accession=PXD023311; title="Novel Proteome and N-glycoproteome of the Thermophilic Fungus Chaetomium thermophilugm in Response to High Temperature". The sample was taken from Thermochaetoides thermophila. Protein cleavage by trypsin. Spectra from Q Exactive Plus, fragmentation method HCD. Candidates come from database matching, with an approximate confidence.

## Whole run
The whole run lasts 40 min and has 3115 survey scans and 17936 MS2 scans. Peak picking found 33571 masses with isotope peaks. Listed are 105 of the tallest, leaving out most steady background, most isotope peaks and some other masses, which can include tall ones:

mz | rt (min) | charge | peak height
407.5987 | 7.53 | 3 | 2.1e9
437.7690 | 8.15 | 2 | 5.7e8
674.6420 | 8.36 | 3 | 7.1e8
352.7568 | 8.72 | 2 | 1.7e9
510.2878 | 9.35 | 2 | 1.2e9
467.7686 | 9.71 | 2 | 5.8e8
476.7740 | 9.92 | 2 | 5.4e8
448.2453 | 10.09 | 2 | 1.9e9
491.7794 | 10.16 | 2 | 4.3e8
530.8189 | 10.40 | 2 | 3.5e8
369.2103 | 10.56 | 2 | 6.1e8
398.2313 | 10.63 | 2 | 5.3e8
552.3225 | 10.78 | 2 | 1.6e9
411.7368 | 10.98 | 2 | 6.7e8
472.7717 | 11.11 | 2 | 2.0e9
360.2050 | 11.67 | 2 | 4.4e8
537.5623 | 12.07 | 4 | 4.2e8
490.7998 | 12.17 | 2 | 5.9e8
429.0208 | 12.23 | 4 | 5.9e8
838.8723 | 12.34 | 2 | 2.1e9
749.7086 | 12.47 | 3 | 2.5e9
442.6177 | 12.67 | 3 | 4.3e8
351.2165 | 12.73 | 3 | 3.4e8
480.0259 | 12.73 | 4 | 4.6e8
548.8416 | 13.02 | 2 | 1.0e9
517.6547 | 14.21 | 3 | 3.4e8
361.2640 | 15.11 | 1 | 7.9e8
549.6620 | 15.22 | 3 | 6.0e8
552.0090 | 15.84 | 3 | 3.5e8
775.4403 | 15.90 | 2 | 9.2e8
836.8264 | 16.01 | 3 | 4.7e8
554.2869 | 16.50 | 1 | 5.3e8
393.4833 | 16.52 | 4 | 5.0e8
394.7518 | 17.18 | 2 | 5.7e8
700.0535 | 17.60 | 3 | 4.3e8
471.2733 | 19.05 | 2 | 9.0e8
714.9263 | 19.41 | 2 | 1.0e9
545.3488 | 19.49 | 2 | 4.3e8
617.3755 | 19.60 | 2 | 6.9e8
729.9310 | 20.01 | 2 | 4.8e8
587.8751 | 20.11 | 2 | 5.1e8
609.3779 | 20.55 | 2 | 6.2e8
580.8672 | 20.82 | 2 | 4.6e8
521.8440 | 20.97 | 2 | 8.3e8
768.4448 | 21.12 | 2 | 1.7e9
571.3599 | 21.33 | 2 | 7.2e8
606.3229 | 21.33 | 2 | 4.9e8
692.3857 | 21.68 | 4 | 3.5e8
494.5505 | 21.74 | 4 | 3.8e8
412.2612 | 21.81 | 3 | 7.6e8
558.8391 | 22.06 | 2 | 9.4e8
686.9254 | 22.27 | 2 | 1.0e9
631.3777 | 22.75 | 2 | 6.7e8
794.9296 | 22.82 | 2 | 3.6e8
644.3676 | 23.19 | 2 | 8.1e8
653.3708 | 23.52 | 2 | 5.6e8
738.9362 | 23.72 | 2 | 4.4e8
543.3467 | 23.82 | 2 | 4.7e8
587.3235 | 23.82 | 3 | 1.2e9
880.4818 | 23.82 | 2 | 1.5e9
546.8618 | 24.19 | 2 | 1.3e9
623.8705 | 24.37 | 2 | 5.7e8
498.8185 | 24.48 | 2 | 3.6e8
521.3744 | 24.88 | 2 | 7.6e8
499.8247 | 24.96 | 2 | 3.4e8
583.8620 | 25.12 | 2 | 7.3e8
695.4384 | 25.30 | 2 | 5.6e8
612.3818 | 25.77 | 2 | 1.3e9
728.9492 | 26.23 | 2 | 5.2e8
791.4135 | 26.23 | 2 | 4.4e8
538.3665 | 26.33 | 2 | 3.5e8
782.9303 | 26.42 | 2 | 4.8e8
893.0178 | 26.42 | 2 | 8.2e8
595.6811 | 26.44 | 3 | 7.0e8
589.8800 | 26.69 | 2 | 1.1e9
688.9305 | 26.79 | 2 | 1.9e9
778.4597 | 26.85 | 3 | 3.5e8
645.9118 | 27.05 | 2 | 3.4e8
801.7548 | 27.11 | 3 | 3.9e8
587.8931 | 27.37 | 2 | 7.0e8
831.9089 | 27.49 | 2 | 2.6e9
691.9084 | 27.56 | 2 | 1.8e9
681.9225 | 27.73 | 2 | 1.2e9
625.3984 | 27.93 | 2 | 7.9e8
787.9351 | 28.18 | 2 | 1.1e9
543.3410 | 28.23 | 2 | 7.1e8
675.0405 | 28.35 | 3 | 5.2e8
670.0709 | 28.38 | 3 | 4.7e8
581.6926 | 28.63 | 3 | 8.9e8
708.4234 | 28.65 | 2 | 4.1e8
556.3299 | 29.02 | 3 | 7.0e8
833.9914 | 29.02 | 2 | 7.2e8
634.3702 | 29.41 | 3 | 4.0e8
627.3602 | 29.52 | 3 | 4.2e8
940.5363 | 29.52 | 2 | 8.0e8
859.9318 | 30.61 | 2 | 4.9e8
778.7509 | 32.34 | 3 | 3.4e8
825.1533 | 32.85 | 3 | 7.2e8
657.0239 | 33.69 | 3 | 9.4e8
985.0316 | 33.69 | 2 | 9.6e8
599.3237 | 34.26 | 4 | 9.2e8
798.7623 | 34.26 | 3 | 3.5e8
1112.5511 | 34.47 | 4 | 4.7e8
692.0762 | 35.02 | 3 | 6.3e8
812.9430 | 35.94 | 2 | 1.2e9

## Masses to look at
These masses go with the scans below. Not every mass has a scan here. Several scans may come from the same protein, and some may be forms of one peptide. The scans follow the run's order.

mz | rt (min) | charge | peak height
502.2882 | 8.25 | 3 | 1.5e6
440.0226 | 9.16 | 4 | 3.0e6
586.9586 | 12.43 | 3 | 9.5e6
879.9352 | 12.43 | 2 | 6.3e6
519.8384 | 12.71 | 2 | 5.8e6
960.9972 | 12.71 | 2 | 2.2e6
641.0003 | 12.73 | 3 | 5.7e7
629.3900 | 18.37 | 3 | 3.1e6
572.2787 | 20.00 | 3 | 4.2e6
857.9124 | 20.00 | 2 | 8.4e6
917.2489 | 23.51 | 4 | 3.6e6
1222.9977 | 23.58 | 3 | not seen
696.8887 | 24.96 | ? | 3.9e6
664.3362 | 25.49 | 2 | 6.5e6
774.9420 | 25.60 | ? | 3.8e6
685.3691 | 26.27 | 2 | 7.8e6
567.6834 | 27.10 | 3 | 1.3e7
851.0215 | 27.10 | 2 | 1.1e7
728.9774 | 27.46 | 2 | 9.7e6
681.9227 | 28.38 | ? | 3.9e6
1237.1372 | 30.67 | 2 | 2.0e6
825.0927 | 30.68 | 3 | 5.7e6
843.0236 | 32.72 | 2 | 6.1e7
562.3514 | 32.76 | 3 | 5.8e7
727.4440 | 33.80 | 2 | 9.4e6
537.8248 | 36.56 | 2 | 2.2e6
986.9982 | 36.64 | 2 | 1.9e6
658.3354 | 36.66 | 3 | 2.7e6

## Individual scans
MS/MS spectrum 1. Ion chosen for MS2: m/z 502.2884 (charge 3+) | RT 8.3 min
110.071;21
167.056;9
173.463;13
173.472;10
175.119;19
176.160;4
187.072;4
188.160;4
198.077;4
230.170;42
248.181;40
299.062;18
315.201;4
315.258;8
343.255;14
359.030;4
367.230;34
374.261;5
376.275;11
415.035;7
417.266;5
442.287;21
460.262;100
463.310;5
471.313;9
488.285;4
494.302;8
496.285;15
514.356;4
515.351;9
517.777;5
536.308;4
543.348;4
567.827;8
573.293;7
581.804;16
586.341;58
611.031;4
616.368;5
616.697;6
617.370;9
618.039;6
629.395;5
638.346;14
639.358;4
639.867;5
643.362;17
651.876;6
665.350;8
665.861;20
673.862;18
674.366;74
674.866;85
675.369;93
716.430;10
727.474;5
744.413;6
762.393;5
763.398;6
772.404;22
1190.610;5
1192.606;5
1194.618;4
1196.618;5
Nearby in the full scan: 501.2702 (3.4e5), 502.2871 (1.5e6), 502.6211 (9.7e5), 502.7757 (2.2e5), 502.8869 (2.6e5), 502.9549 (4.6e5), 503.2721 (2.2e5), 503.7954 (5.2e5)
Assignments: 175.119 y1; 230.170 intact tag; 315.201 y3-NH3^2; 315.258 a1; 343.255 b1; 367.230 y4^2; 460.262 y6^2; 471.313 b2; 496.285 prec-H2O^3; 515.351 y2-NH3; 517.777 y7^2; 573.293 y8-NH3^2; 581.804 y8^2; 586.341 b3; 629.395 y3-NH3; 643.362 b4; 716.430 y4-NH3; 744.413 a5; 772.404 b5
Peptide: (tmt)-IQDGESNK(tmt)R (99%)

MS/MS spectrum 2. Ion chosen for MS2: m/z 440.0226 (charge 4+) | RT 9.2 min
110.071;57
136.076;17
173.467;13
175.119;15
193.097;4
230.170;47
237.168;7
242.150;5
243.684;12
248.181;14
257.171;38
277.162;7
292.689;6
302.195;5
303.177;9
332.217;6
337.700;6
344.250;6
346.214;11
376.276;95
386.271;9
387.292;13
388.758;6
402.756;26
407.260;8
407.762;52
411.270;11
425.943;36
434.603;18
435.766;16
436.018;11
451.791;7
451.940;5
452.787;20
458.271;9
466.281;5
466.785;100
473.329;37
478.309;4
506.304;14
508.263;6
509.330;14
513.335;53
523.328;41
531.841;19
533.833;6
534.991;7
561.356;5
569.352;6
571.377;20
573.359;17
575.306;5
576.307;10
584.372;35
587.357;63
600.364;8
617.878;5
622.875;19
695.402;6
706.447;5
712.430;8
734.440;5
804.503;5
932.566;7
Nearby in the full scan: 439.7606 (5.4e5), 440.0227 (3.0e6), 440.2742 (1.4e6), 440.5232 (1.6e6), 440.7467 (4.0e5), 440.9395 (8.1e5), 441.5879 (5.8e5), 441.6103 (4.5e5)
Assignments: 110.071 H immonium; 230.170 intact tag; 242.150 internal LQ; 257.171 y2^2; 292.689 y3^2; 337.700 b4-NH3^2; 346.214 b4^2; 376.276 y1; 386.271 b1; 402.756 b5^2; 435.766 prec-NH3^4; 436.018 prec-NH3^4 M+1; 458.271 b6-NH3^2; 466.785 b6^2; 506.304 b2-NH3; 513.335 y2; 523.328 b2; 533.833 y7^2; 569.352 y8^2; 584.372 y3; 587.357 b8^2; 617.878 y9^2; 622.875 b9^2; 695.402 y4-NH3; 712.430 y4; 804.503 b5; 932.566 b6
Peptide: (tmt)-RHPALQLQAHK(tmt) (99%)

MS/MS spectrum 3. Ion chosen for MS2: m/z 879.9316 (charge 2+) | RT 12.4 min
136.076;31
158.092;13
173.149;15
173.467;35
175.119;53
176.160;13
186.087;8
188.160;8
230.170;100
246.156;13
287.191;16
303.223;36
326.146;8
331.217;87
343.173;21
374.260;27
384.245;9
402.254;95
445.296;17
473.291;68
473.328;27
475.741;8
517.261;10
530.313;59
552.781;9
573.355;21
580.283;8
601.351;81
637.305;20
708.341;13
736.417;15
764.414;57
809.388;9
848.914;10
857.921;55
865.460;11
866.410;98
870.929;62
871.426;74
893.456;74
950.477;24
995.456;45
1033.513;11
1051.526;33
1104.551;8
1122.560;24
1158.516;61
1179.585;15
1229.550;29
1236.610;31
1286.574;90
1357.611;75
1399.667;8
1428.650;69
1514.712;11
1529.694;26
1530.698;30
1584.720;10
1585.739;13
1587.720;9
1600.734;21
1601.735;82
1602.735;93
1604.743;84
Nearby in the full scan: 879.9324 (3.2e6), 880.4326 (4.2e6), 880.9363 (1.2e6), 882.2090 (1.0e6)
Assignments: 136.076 Y immonium; 158.092 y1-NH3; 175.119 y1; 186.087 internal NA; 230.170 intact tag; 246.156 y2; 303.223 a1; 331.217 b1; 343.173 y3-NH3; 374.260 a2; 384.245 b2-H2O; 402.254 b2; 445.296 a3; 473.291 b3; 530.313 b4; 573.355 a5; 580.283 y5; 601.351 b5; 637.305 y6; 708.341 y7; 736.417 a6; 764.414 b6; 809.388 y8; 865.460 a7; 866.410 y9; 870.929 prec-H2O^2; 871.426 prec-NH3^2; 893.456 b7; 950.477 b8; 995.456 y10; 1033.513 b9-H2O; 1051.526 b9; 1104.551 b10-H2O; 1122.560 b10; 1158.516 y11; 1179.585 b11; 1229.550 y12; 1236.610 b12; 1286.574 y13; 1357.611 y14; 1399.667 b13; 1428.650 y15
Peptide: (tmt)-TAAGAYEGTAGGYNAR (99%)

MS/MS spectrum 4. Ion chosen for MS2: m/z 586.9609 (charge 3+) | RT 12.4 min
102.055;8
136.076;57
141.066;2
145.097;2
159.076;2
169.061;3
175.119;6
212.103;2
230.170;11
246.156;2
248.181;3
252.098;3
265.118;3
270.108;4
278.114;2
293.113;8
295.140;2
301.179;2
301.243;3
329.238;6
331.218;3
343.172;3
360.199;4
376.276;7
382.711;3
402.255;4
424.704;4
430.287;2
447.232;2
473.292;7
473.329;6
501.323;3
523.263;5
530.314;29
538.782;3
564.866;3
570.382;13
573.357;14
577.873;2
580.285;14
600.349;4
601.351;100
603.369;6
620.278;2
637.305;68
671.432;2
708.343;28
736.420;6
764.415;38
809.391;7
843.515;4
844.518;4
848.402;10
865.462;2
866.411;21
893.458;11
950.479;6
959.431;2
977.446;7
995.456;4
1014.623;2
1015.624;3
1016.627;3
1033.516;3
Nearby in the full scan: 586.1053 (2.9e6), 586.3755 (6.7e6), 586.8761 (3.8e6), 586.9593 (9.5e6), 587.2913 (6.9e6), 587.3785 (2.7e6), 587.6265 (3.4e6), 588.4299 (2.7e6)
Same neutral mass as scan 3, in a different charge state and at about the same time. Shared peaks include that scan's y1, y2, y5, y6, y7, y8, y9 and y10.
Assignments: 102.055 E immonium; 136.076 Y immonium; 141.066 internal GT-H2O; 159.076 internal GT; 175.119 y1; 230.170 intact tag; 246.156 y2; 265.118 internal YE-CO; 278.114 internal YN; 293.113 internal YE; 331.218 b1; 343.172 y3-NH3; 360.199 y3; 402.255 b2; 424.704 y9-H2O^2; 473.292 b3; 523.263 y4; 530.314 b4; 573.357 a5; 580.285 y5; 601.351 b5; 620.278 y6-NH3; 637.305 y6; 708.343 y7; 736.420 a6; 764.415 b6; 809.391 y8; 848.402 y9-H2O; 865.462 a7; 866.411 y9; 893.458 b7; 950.479 b8; 977.446 y10-H2O; 995.456 y10; 1033.516 b9-H2O
Peptide: (tmt)-TAAGAYEGTAGGYNAR (90%)
Another precursor seems to contribute: (tmt)-VTATPPK(tmt) (2+), giving 376.276 y1; 430.287 b2; 473.329 y2; 501.323 b3; 570.382 y3; 671.432 y4; 843.515 y6

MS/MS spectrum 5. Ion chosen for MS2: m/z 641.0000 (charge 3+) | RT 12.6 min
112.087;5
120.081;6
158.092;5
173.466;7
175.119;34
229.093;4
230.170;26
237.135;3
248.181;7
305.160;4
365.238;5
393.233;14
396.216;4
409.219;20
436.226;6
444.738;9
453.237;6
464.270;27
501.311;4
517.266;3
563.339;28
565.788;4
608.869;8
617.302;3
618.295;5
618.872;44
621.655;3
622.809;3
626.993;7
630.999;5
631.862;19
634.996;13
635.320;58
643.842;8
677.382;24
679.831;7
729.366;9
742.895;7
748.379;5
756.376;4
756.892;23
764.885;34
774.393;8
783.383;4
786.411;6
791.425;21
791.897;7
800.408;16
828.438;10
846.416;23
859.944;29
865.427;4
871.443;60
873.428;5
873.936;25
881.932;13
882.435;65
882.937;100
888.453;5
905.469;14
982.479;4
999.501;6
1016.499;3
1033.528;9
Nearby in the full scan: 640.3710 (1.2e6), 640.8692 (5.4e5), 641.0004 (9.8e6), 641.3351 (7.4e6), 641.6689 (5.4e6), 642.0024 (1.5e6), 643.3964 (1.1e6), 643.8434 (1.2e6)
Assignments: 112.087 R-NH3 immonium; 120.081 F immonium; 158.092 y1-NH3; 175.119 y1; 229.093 internal NN; 230.170 intact tag; 305.160 y2-NH3; 365.238 a1; 393.233 b1; 396.216 y6^2; 409.219 y3; 436.226 y7-NH3^2; 444.738 y7^2; 464.270 b2; 563.339 b3; 565.788 y9^2; 617.302 y5-H2O; 622.809 y10^2; 634.996 prec-H2O^3; 635.320 y5; 643.842 b9^2; 677.382 b4; 679.831 y11^2; 729.366 y12^2; 748.379 b11-NH3^2; 756.376 y13-NH3^2; 756.892 b11^2; 764.885 y13^2; 774.393 b5-NH3; 791.425 b5; 791.897 b12-NH3^2; 800.408 b12^2; 865.427 b13-NH3^2; 871.443 y7-NH3; 873.936 b13^2; 905.469 b6; 999.501 y8-NH3; 1016.499 b7-NH3; 1033.528 b7
Peptide: (tmt)-YAVNNNQPRPESFR (99%)

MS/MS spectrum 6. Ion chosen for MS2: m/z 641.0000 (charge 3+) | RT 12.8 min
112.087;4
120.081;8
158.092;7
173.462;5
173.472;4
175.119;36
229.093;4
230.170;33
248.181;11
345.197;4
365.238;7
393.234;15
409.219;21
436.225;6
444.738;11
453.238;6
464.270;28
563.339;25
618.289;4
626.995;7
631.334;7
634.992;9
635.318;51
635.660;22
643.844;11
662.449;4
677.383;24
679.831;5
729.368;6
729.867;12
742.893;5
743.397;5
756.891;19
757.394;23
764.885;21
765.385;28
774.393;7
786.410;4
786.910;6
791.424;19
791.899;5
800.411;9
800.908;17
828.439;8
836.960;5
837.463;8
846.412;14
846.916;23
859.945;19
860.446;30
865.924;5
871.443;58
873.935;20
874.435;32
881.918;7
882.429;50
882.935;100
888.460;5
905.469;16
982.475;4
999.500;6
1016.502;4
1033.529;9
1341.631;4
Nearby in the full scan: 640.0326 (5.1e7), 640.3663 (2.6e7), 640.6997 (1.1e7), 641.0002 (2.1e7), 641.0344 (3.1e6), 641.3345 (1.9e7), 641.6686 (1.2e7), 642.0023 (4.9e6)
Same precursor as scan 5 and at about the same time. Recurring here: scan 5's b13^2, y1, y3, y5, y7^2, y11^2, y12^2 and y13^2.
Assignments: 112.087 R-NH3 immonium; 120.081 F immonium; 158.092 y1-NH3; 175.119 y1; 229.093 internal NN; 230.170 intact tag; 365.238 a1; 393.234 b1; 409.219 y3; 436.225 y7-NH3^2; 444.738 y7^2; 464.270 b2; 563.339 b3; 618.289 y5-NH3; 634.992 prec-H2O^3; 635.318 y5; 643.844 b9^2; 677.383 b4; 679.831 y11^2; 729.368 y12^2; 756.891 b11^2; 757.394 b11^2 M+1; 764.885 y13^2; 765.385 y13^2 M+1; 774.393 b5-NH3; 791.424 b5; 791.899 b12-NH3^2; 800.411 b12^2; 800.908 b12^2 M+1; 871.443 y7-NH3; 873.935 b13^2; 874.435 b13^2 M+1; 888.460 y7; 905.469 b6; 999.500 y8-NH3; 1016.502 b7-NH3; 1033.529 b7; 1341.631 y11-NH3
Peptide: (tmt)-YAVNNNQPRPESFR (99%)

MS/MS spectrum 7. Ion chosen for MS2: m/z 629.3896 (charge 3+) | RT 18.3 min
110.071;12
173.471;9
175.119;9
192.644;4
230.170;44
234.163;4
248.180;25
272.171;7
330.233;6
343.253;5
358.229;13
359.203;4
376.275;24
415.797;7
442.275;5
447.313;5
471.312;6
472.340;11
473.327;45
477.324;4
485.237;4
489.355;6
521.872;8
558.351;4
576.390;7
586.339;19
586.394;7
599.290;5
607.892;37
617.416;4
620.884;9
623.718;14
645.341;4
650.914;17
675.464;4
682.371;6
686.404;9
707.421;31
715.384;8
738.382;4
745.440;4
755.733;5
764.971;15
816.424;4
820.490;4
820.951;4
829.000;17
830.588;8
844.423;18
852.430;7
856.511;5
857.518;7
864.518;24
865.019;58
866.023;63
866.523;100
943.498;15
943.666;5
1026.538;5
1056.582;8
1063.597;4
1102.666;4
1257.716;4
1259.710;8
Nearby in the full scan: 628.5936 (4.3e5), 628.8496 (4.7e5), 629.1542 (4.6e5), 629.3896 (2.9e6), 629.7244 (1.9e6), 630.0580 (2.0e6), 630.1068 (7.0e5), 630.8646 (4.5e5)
Assignments: 230.170 intact tag; 330.233 a1; 358.229 b1; 376.275 y1; 415.797 y3^2; 471.312 b2; 472.340 y4^2; 473.327 y2; 521.872 y5^2; 558.351 a3; 586.339 b3; 586.394 y6^2; 623.718 prec-NH3^3; 650.914 y7^2; 707.421 b8^2; 715.384 b4; 764.971 y9^2; 816.424 a5; 830.588 y3; 844.423 b5; 943.498 b6; 943.666 y4; 1056.582 b7
Peptide: (tmt)-QLDEEVIK(tmt)PK(tmt) (99%)

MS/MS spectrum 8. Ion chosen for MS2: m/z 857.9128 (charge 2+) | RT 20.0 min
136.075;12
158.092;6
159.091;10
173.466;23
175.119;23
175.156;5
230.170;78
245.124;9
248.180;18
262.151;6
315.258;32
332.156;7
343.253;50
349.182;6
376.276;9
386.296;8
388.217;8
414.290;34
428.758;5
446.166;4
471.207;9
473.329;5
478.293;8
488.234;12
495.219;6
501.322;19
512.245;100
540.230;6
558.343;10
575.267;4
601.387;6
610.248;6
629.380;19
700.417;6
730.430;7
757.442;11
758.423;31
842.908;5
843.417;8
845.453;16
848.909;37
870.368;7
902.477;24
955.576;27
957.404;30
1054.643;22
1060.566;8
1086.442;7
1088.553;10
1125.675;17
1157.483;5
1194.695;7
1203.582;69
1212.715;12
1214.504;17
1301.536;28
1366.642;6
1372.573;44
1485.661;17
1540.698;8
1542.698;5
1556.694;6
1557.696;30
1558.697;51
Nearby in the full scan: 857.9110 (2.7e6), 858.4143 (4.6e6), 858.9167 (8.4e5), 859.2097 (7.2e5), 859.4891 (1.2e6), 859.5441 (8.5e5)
Assignments: 136.075 Y immonium; 158.092 y1-NH3; 159.091 W immonium; 175.119 y1; 230.170 intact tag; 245.124 y2-NH3; 262.151 y2; 315.258 a1; 332.156 y3-NH3; 343.253 b1; 349.182 y3; 386.296 a2; 414.290 b2; 446.166 internal SGWD; 473.329 a3; 495.219 y4-NH3; 501.322 b3; 512.245 y4; 558.343 b4; 601.387 a5; 610.248 y5-NH3; 629.380 b5; 730.430 a6; 758.423 b6; 845.453 b7; 848.909 prec-H2O^2; 870.368 y7; 902.477 b8; 957.404 y8; 1060.566 a9; 1086.442 y9; 1088.553 b9; 1157.483 y10; 1203.582 b10; 1214.504 y11; 1301.536 y12; 1366.642 b11; 1372.573 y13; 1540.698 b13
Peptide: (tmt)-LASGAESGWDYSSR (99%)

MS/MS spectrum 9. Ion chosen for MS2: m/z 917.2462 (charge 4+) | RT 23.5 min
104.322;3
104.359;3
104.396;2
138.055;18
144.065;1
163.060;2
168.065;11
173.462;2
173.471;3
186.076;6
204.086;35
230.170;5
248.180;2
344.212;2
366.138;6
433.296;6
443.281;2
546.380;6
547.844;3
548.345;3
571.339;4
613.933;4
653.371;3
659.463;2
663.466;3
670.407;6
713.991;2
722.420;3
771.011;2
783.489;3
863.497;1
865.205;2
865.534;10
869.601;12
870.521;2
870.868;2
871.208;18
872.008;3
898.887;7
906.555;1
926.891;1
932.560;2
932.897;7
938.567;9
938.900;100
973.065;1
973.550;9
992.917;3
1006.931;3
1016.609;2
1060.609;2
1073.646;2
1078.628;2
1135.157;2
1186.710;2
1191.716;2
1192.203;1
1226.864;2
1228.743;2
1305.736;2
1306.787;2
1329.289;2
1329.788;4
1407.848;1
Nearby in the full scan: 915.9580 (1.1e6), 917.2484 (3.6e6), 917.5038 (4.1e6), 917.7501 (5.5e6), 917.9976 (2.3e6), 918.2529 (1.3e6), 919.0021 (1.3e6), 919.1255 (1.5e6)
Assignments: 138.055 oxonium HexNAc fragment; 144.065 oxonium HexNAc fragment; 168.065 oxonium HexNAc-2H2O; 186.076 oxonium HexNAc-H2O; 204.086 oxonium HexNAc; 230.170 intact tag; 344.212 b1; 366.138 oxonium HexHexNAc; 433.296 y2; 443.281 b2; 546.380 y3; 571.339 b3; 613.933 y7^2; 659.463 y4; 663.466 y8^2; 670.407 b4; 713.991 y9^2; 771.011 y10^2; 783.489 b5; 863.497 b12-NH3^2; 869.601 y6; 870.521 b6; 871.208 Y0^3; 872.008 b12^2; 906.555 y13-NH3^2; 938.900 Y1^3; 1060.609 Y3^3; 1226.864 y7; 1407.848 Y1^2
Peptide: (tmt)-NVQVLSSN(HexNAc2Hex4)NTVK(tmt)PLIIGK(tmt) (90%)

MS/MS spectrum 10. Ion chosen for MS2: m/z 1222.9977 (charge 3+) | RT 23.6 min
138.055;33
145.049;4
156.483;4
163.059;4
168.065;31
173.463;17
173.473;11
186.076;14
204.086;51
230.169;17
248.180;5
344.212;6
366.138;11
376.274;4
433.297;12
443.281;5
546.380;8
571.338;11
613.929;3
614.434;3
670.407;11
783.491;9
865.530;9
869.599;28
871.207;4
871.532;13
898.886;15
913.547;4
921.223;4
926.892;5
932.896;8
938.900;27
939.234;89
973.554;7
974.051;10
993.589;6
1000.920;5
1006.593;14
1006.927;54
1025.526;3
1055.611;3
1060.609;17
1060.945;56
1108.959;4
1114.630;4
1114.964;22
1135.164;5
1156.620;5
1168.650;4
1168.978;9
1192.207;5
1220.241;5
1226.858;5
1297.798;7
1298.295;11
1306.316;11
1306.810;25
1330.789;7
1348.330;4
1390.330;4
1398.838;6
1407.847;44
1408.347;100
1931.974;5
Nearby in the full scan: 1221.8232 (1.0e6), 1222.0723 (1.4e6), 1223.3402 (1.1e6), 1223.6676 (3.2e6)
Assignments: 138.055 oxonium HexNAc fragment; 168.065 oxonium HexNAc-2H2O; 186.076 oxonium HexNAc-H2O; 204.086 oxonium HexNAc; 230.169 intact tag; 344.212 b1; 366.138 oxonium HexHexNAc; 376.274 y1; 433.297 y2; 443.281 b2; 546.380 y3; 571.338 b3; 613.929 y7^2; 614.434 y7^2 M+1; 670.407 b4; 783.491 b5; 869.599 y6; 871.207 Y0^3; 938.900 Y1^3; 939.234 Y1^3 M+1; 1006.593 Y2^3; 1006.927 Y2^3 M+1; 1060.609 Y3^3; 1060.945 Y3^3 M+1; 1114.630 Y4^3; 1114.964 Y4^3 M+1; 1168.650 Y5^3; 1168.978 Y5^3 M+1; 1226.858 y7; 1306.316 Y0^2; 1306.810 Y0^2 M+1; 1407.847 Y1^2; 1408.347 Y1^2 M+1
Peptide: (tmt)-NVQVLSSN(HexNAc2Hex4)NTVK(tmt)PLIIGK(tmt) at M+1 (90%)

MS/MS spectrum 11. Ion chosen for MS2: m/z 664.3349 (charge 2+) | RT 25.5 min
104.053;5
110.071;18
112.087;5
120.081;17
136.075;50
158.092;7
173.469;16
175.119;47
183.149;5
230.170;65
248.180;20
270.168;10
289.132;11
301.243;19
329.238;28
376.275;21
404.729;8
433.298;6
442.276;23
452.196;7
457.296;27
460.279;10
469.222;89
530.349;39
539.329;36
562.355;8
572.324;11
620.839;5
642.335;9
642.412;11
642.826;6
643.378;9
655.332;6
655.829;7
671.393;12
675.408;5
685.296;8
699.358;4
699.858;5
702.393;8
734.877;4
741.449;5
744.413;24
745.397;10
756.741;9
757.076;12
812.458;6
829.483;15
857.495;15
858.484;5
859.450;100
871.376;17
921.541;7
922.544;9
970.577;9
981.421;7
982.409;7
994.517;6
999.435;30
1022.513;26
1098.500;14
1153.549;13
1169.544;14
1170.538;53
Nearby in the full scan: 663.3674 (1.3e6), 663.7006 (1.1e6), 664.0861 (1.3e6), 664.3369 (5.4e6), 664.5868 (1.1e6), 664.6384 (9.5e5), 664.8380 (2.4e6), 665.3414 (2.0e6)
Assignments: 104.053 M immonium; 112.087 R-NH3 immonium; 136.075 Y immonium; 158.092 y1-NH3; 175.119 y1; 230.170 intact tag; 289.132 y2-NH3; 301.243 a1; 329.238 b1; 452.196 y3-NH3; 457.296 b2; 469.222 y3; 643.378 b3; 655.332 prec-H2O^2; 655.829 prec-NH3^2; 685.296 y5; 859.450 b5; 871.376 y6; 981.421 y7-H2O; 982.409 y7-NH3; 994.517 a6; 999.435 y7; 1022.513 b6; 1153.549 b7
Peptide: (tmt)-VQWTDYMR (99%)

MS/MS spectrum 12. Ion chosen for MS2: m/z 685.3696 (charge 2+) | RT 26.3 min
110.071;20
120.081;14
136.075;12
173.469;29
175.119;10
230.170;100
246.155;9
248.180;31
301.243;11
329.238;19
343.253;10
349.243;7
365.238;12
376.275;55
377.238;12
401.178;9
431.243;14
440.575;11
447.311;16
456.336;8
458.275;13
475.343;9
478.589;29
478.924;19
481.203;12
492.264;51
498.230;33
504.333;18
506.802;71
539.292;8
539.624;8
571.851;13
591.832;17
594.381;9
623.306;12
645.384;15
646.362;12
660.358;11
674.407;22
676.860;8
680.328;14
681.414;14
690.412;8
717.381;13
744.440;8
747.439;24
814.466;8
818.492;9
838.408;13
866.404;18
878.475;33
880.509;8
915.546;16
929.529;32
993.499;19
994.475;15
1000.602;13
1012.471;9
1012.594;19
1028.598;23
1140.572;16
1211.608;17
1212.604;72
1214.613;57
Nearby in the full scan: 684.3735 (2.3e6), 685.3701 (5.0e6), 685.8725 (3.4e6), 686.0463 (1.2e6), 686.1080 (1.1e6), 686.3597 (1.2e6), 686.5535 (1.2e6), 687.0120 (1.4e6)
Assignments: 120.081 F immonium; 230.170 intact tag; 349.243 a1; 376.275 y1; 377.238 b1; 492.264 b2; 504.333 y2; 623.306 b3; 676.860 prec-NH3^2; 680.328 b4; 690.412 y3; 747.439 y4; 838.408 a5; 866.404 b5; 878.475 y5; 993.499 y6
Peptide: (tmt)-FDMGWQK(tmt) (99%)

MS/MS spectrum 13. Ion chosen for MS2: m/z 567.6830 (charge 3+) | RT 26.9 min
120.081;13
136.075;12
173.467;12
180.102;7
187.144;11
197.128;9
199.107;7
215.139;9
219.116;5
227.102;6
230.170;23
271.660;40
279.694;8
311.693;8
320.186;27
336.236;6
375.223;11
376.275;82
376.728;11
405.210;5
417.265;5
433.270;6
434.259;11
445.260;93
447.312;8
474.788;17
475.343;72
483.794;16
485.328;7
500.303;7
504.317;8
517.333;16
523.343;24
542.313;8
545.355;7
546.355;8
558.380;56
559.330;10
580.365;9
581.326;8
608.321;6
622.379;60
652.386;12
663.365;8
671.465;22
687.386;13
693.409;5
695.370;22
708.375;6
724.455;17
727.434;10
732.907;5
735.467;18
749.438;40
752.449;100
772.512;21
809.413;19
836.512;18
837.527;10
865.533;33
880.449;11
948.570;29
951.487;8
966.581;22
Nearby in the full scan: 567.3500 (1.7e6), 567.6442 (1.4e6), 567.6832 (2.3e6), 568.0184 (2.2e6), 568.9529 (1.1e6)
Assignments: 187.144 internal LT-CO; 197.128 internal LT-H2O; 215.139 internal LT; 230.170 intact tag; 279.694 y3-CH4SO^2; 311.693 y3^2; 376.275 y1; 417.265 a2; 445.260 b2; 475.343 y2; 542.313 b3; 546.355 prec-CH4SO^3; 558.380 y3-CH4SO; 580.365 y8^2; 622.379 y3; 671.465 y4-CH4SO; 724.455 a5; 735.467 y4; 752.449 b5; 772.512 y5-CH4SO; 836.512 y5; 865.533 b6; 948.570 b7-H2O; 966.581 b7
Peptide: (tmt)-SQPPLLTLM(ox)VK(tmt) (99%)

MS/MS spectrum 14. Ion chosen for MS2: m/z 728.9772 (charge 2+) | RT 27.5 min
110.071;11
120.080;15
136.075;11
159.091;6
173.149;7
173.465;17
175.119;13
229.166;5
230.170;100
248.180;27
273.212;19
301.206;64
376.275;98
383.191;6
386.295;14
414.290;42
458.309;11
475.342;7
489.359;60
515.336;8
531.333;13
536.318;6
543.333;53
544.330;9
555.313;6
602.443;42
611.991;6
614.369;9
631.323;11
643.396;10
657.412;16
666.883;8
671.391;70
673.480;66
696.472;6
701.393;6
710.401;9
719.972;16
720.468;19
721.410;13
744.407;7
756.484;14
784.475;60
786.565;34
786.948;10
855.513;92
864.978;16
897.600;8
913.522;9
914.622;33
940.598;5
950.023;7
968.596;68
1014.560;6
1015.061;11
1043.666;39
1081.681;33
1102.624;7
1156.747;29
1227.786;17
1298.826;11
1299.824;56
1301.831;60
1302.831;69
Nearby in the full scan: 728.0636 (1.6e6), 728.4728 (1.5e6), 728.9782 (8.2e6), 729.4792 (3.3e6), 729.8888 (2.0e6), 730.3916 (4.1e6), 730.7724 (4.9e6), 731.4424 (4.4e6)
Assignments: 230.170 intact tag; 273.212 a1; 301.206 b1; 376.275 y1; 386.295 a2; 414.290 b2; 489.359 y2; 515.336 a3; 543.333 b3; 602.443 y3; 643.396 a4; 671.391 b4; 673.480 y4; 719.972 prec-H2O^2; 720.468 prec-NH3^2; 756.484 a5; 784.475 b5; 786.565 y5; 855.513 b6; 897.600 y6-NH3; 914.622 y6; 940.598 a7; 968.596 b7; 1043.666 y7; 1081.681 b8; 1156.747 y8
Peptide: (tmt)-AIEQLAIIK(tmt) (99%)

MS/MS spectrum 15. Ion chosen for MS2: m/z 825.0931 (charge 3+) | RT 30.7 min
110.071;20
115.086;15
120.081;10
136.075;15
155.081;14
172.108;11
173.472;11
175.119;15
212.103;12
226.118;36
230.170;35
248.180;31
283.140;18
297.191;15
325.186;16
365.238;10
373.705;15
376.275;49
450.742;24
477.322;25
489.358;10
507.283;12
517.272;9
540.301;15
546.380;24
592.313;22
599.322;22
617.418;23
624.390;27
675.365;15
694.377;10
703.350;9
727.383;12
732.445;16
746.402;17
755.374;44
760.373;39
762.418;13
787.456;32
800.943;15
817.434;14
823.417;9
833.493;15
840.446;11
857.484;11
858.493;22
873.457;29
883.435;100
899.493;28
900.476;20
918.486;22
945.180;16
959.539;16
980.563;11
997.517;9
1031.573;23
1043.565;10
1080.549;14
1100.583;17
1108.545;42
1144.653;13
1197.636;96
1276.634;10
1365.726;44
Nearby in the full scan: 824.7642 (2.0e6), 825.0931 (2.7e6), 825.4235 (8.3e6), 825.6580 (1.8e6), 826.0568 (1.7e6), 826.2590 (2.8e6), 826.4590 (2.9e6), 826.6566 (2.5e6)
Assignments: 136.075 Y immonium; 175.119 y1; 212.103 internal PGG; 226.118 internal AGP; 230.170 intact tag; 283.140 internal GPQ; 325.186 internal PGGI; 517.272 y4; 592.313 b4; 599.322 y11^2; 703.350 y5; 727.383 a5; 755.374 b5; 760.373 y6; 873.457 y7; 883.435 b7; 1043.565 y9; 1080.549 a9; 1100.583 y10; 1108.545 b9; 1197.636 y11; 1276.634 b11; 1365.726 y13
Peptide: (tmt)-STSSYAGPQPAPGGIIGWINDR (99%)

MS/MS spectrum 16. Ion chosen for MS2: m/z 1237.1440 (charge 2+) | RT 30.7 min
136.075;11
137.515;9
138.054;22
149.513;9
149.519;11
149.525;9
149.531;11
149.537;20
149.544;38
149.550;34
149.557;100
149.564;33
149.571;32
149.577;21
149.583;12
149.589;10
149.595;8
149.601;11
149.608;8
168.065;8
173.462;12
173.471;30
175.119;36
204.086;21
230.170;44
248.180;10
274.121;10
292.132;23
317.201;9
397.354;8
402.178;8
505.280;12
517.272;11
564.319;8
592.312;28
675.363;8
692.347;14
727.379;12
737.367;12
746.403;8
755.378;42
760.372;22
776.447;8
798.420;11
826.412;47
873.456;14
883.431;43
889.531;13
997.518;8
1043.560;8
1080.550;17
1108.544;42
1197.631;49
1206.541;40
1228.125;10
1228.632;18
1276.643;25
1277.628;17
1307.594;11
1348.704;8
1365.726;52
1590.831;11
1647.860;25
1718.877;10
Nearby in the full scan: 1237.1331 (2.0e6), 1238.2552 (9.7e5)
The same neutral mass as scan 15, in a different charge state and at about the same time. Shared peaks include scan 15's b11, y1, y4, y6, y7, y9, y11 and y13.
Assignments: 136.075 Y immonium; 175.119 y1; 230.170 intact tag; 317.201 b1; 505.280 b3; 517.272 y4; 564.319 a4; 592.312 b4; 727.379 a5; 737.367 b5-H2O; 755.378 b5; 760.372 y6; 798.420 a6; 826.412 b6; 873.456 y7; 883.431 b7; 1043.560 y9; 1080.550 a9; 1108.544 b9; 1197.631 y11; 1228.125 prec-H2O^2; 1228.632 prec-NH3^2; 1276.643 b11; 1348.704 y13-NH3; 1365.726 y13; 1590.831 y15; 1647.860 y16; 1718.877 y17
Peptide: (tmt)-STSSYAGPQPAPGGIIGWINDR (90%)

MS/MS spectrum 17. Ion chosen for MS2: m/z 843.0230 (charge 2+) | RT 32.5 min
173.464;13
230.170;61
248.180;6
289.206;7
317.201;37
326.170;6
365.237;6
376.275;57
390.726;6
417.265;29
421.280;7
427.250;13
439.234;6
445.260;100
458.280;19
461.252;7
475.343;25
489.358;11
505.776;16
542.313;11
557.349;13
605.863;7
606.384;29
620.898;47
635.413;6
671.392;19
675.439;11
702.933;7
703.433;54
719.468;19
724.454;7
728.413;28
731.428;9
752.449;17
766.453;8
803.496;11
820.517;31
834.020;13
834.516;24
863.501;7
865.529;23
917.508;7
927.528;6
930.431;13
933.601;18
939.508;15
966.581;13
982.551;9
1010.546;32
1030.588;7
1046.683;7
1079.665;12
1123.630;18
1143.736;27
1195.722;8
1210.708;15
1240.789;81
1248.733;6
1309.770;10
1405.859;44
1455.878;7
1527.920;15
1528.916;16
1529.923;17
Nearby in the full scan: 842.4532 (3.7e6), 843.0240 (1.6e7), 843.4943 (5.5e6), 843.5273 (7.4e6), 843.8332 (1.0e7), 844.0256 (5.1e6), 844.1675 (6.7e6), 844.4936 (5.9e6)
Against scan 13, the neutral mass is about 16.00 Da lighter. Recurring here: scan 13's b2, b3, b5, b6, b7, y1 and y2. Shifted by that mass: scan 13's y3 to 606.384, y4 to 719.468, y5 to 820.517.
Assignments: 230.170 intact tag; 289.206 a1; 317.201 b1; 376.275 y1; 417.265 a2; 421.280 internal PPLL; 427.250 b2-H2O; 445.260 b2; 475.343 y2; 542.313 b3; 606.384 y3; 620.898 y9^2; 635.413 internal PPLLTL; 719.468 y4; 724.454 a5; 752.449 b5; 803.496 y5-NH3; 820.517 y5; 834.020 prec-H2O^2; 834.516 prec-NH3^2; 865.529 b6; 933.601 y6; 966.581 b7; 1046.683 y7; 1079.665 b8; 1143.736 y8; 1210.708 b9; 1240.789 y9; 1309.770 b10
Peptide: (tmt)-SQPPLLTLMVK(tmt) (99%)

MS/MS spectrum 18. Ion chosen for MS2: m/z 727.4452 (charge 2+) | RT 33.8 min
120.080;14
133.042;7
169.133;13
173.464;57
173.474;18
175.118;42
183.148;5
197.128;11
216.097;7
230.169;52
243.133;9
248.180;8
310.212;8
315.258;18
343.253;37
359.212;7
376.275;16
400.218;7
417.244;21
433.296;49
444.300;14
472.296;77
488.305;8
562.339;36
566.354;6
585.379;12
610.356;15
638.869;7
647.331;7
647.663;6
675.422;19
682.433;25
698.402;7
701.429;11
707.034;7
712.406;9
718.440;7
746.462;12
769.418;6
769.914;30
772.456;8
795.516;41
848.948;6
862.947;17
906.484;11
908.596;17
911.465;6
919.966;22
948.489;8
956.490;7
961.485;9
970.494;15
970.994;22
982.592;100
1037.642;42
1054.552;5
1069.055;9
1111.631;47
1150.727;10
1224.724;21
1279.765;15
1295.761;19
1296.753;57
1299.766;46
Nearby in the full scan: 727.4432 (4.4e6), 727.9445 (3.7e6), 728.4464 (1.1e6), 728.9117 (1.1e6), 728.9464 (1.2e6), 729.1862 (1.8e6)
Assignments: 175.118 y1; 230.169 intact tag; 243.133 internal LE; 315.258 a1; 343.253 b1; 400.218 y3-NH3; 417.244 y3; 444.300 a2; 472.296 b2; 566.354 internal PIILE; 682.433 b4; 718.440 prec-H2O^2; 772.456 y6; 795.516 b5; 908.596 b6; 982.592 y8; 1037.642 b7; 1111.631 y9; 1150.727 b8; 1279.765 b9
Peptide: (tmt)-LEPIILELER (99%)

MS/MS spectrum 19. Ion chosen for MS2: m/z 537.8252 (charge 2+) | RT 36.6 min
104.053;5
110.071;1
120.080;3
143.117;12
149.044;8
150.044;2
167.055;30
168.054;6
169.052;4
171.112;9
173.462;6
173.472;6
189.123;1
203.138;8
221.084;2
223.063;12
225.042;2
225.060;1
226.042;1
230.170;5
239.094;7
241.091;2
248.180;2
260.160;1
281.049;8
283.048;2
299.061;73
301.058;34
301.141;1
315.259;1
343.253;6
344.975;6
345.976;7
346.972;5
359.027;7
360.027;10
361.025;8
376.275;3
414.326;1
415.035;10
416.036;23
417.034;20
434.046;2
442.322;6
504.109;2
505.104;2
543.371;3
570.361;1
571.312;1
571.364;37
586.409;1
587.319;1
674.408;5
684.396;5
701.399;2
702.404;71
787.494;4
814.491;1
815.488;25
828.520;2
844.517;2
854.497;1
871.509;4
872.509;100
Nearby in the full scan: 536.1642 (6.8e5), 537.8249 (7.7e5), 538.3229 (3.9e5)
Assignments: 104.053 M immonium; 143.117 internal LG-CO; 171.112 internal LG; 203.138 y2; 230.170 intact tag; 260.160 y3; 315.259 a1; 343.253 b1; 414.326 a2; 442.322 b2; 543.371 a3; 571.364 b3; 674.408 a4; 684.396 b4-H2O; 702.404 b4; 787.494 a5; 815.488 b5; 844.517 a6; 854.497 b6-H2O; 872.509 b6
Peptide: (tmt)-LVEMLGLA (80%)

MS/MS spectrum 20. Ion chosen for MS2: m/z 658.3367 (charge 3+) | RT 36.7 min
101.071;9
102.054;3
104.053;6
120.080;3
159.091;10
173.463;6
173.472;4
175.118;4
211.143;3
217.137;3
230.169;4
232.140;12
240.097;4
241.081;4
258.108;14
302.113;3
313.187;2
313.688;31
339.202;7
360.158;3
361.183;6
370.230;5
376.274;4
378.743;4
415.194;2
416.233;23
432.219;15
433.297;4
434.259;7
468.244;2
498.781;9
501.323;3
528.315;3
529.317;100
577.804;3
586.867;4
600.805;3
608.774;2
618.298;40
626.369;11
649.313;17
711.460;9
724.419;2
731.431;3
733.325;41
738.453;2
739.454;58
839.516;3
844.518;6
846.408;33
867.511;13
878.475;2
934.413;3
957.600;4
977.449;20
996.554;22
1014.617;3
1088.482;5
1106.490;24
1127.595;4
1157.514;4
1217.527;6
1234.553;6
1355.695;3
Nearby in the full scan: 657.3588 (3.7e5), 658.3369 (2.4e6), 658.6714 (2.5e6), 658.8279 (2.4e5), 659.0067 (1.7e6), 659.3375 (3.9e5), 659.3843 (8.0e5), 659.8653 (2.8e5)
Assignments: 101.071 Q immonium; 102.054 E immonium; 104.053 M immonium; 159.091 W immonium; 175.118 y1; 211.143 internal LP; 230.169 intact tag; 232.140 y2; 240.097 internal QE-H2O; 258.108 internal QE; 302.113 internal DW; 339.202 internal PLQ; 360.158 internal MLD; 361.183 y3; 415.194 y4-NH3; 416.233 b2; 432.219 y4; 468.244 internal PLQE; 501.323 a3; 529.317 b3; 608.774 y10-H2O^2; 618.298 y5; 626.369 b4; 711.460 a5; 733.325 y6; 739.454 b5; 839.516 a6; 846.408 y7; 867.511 b6; 977.449 y8; 996.554 b7; 1088.482 y9-H2O; 1106.490 y9; 1127.595 b8; 1217.527 y10-NH3; 1234.553 y10; 1355.695 b10
Peptide: (tmt)-ADLPLQEMLDWAEGR (99%)

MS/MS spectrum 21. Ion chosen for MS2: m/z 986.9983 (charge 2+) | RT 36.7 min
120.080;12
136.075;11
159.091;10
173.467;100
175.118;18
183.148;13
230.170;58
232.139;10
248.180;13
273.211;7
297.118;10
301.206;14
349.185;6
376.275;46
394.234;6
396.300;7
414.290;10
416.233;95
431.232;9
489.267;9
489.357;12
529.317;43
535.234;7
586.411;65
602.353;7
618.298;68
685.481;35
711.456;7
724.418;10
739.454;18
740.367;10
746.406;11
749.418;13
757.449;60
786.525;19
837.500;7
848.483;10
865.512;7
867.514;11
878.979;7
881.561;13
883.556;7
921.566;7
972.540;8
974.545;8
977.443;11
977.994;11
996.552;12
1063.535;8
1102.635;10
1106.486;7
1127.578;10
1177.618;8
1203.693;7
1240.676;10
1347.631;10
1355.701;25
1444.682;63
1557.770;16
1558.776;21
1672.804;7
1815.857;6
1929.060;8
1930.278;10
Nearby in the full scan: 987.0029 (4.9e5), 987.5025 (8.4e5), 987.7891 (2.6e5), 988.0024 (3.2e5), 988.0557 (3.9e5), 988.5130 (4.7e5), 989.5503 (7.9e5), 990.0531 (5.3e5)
The same neutral mass as scan 20, in a different charge state and at about the same time. The peaks in common include that scan's b6, b7, b10, y1, y2, y5, y8 and y9.
Assignments: 159.091 W immonium; 175.118 y1; 230.170 intact tag; 232.139 y2; 273.211 a1; 301.206 b1; 416.233 b2; 529.317 b3; 618.298 y5; 711.456 a5; 739.454 b5; 867.514 b6; 977.443 y8; 977.994 prec-H2O^2; 996.552 b7; 1106.486 y9; 1240.676 b9; 1347.631 y11; 1355.701 b10; 1444.682 y12; 1557.770 y13; 1558.776 y13 M+1; 1672.804 y14
Peptide: (tmt)-ADLPLQEMLDWAEGR (99%)

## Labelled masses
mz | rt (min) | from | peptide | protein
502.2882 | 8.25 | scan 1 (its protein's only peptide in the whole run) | (tmt)-IQDGESNK(tmt)R | Putative fkbp12-associated protein (G0SCC8) (rests on one peptide)
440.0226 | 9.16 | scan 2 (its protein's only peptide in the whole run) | (tmt)-RHPALQLQAHK(tmt) | Heat shock protein 70-like protein (G0S1X9) (rests on one peptide)
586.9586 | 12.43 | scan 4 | (tmt)-TAAGAYEGTAGGYNAR | Acid phosphatase-like protein (G0S8K9)
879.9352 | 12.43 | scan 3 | (tmt)-TAAGAYEGTAGGYNAR | Acid phosphatase-like protein (G0S8K9)
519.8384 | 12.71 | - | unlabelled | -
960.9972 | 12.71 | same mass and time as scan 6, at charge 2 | (tmt)-YAVNNNQPRPESFR | Trehalase (G0SCB0)
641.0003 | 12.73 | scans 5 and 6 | (tmt)-YAVNNNQPRPESFR | Trehalase (G0SCB0)
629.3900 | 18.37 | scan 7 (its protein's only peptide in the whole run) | (tmt)-QLDEEVIK(tmt)PK(tmt) | Sodium/hydrogen exchanger (G0S6X4) (rests on one peptide)
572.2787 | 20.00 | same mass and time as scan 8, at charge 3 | (tmt)-LASGAESGWDYSSR | Trehalase (G0SCB0)
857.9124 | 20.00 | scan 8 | (tmt)-LASGAESGWDYSSR | Trehalase (G0SCB0)
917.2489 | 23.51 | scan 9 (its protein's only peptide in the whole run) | (tmt)-NVQVLSSN(HexNAc2Hex4)NTVK(tmt)PLIIGK(tmt) | Endonuclease/exonuclease/phosphatase domain-containing protein (G0SEN2) (rests on one peptide)
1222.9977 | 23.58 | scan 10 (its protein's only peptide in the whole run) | (tmt)-NVQVLSSN(HexNAc2Hex4)NTVK(tmt)PLIIGK(tmt) at M+1 | Endonuclease/exonuclease/phosphatase domain-containing protein (G0SEN2) (rests on one peptide)
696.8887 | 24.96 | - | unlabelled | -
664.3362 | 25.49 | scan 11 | (tmt)-VQWTDYMR | Trehalose-6-phosphate synthase-like protein (G0SBC0)
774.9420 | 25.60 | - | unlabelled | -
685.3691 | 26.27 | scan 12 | (tmt)-FDMGWQK(tmt) | Trehalose-6-phosphate synthase-like protein (G0SBC0)
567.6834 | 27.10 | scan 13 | (tmt)-SQPPLLTLM(ox)VK(tmt) | Trehalase (G0SCB0)
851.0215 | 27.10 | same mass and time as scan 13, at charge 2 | (tmt)-SQPPLLTLM(ox)VK(tmt) | Trehalase (G0SCB0)
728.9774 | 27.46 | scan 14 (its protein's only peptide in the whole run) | (tmt)-AIEQLAIIK(tmt) | CNH domain-containing protein (G0RY05) (rests on one peptide)
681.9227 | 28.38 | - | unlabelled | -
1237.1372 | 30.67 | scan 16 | (tmt)-STSSYAGPQPAPGGIIGWINDR | Acid phosphatase-like protein (G0S8K9)
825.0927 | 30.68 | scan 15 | (tmt)-STSSYAGPQPAPGGIIGWINDR | Acid phosphatase-like protein (G0S8K9)
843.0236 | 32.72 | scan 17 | (tmt)-SQPPLLTLMVK(tmt) | Trehalase (G0SCB0)
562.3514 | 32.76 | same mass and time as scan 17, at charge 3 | (tmt)-SQPPLLTLMVK(tmt) | Trehalase (G0SCB0)
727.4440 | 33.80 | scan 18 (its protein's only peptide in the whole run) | (tmt)-LEPIILELER | 6-phosphofructo-2-kinase/fructose-2, 6-bisphosphatase-like protein (G0S7S1) (rests on one peptide)
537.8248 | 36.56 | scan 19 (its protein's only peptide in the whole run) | (tmt)-LVEMLGLA (uncertain) | Uncharacterized protein (G0S8A1), if the peptide is right (rests on one peptide)
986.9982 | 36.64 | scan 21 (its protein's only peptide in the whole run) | (tmt)-ADLPLQEMLDWAEGR | GPI transamidase component PIG-S-like protein (G0SAT3) (rests on one peptide)
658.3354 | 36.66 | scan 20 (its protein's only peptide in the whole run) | (tmt)-ADLPLQEMLDWAEGR | GPI transamidase component PIG-S-like protein (G0SAT3) (rests on one peptide)

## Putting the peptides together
- Scans 3, 4, 15 and 16: 2 peptides of Acid phosphatase-like protein (CTHT_0038450, G0S8K9, Chaetomium thermophilum). These scans cover residues 49-70 and 81-96 of its 284 residues.
- Scans 5, 6, 8, 13 and 17: 3 peptides of Trehalase (CTHT_0056580, G0SCB0, Chaetomium thermophilum). These scans cover residues 227-237, 284-297 and 334-347 of its 709 residues.
- Scans 11 and 12: 2 peptides of Trehalose-6-phosphate synthase-like protein (CTHT_0049680, G0SBC0, Chaetomium thermophilum). These scans cover residues 307-314 and 777-783 of its 971 residues.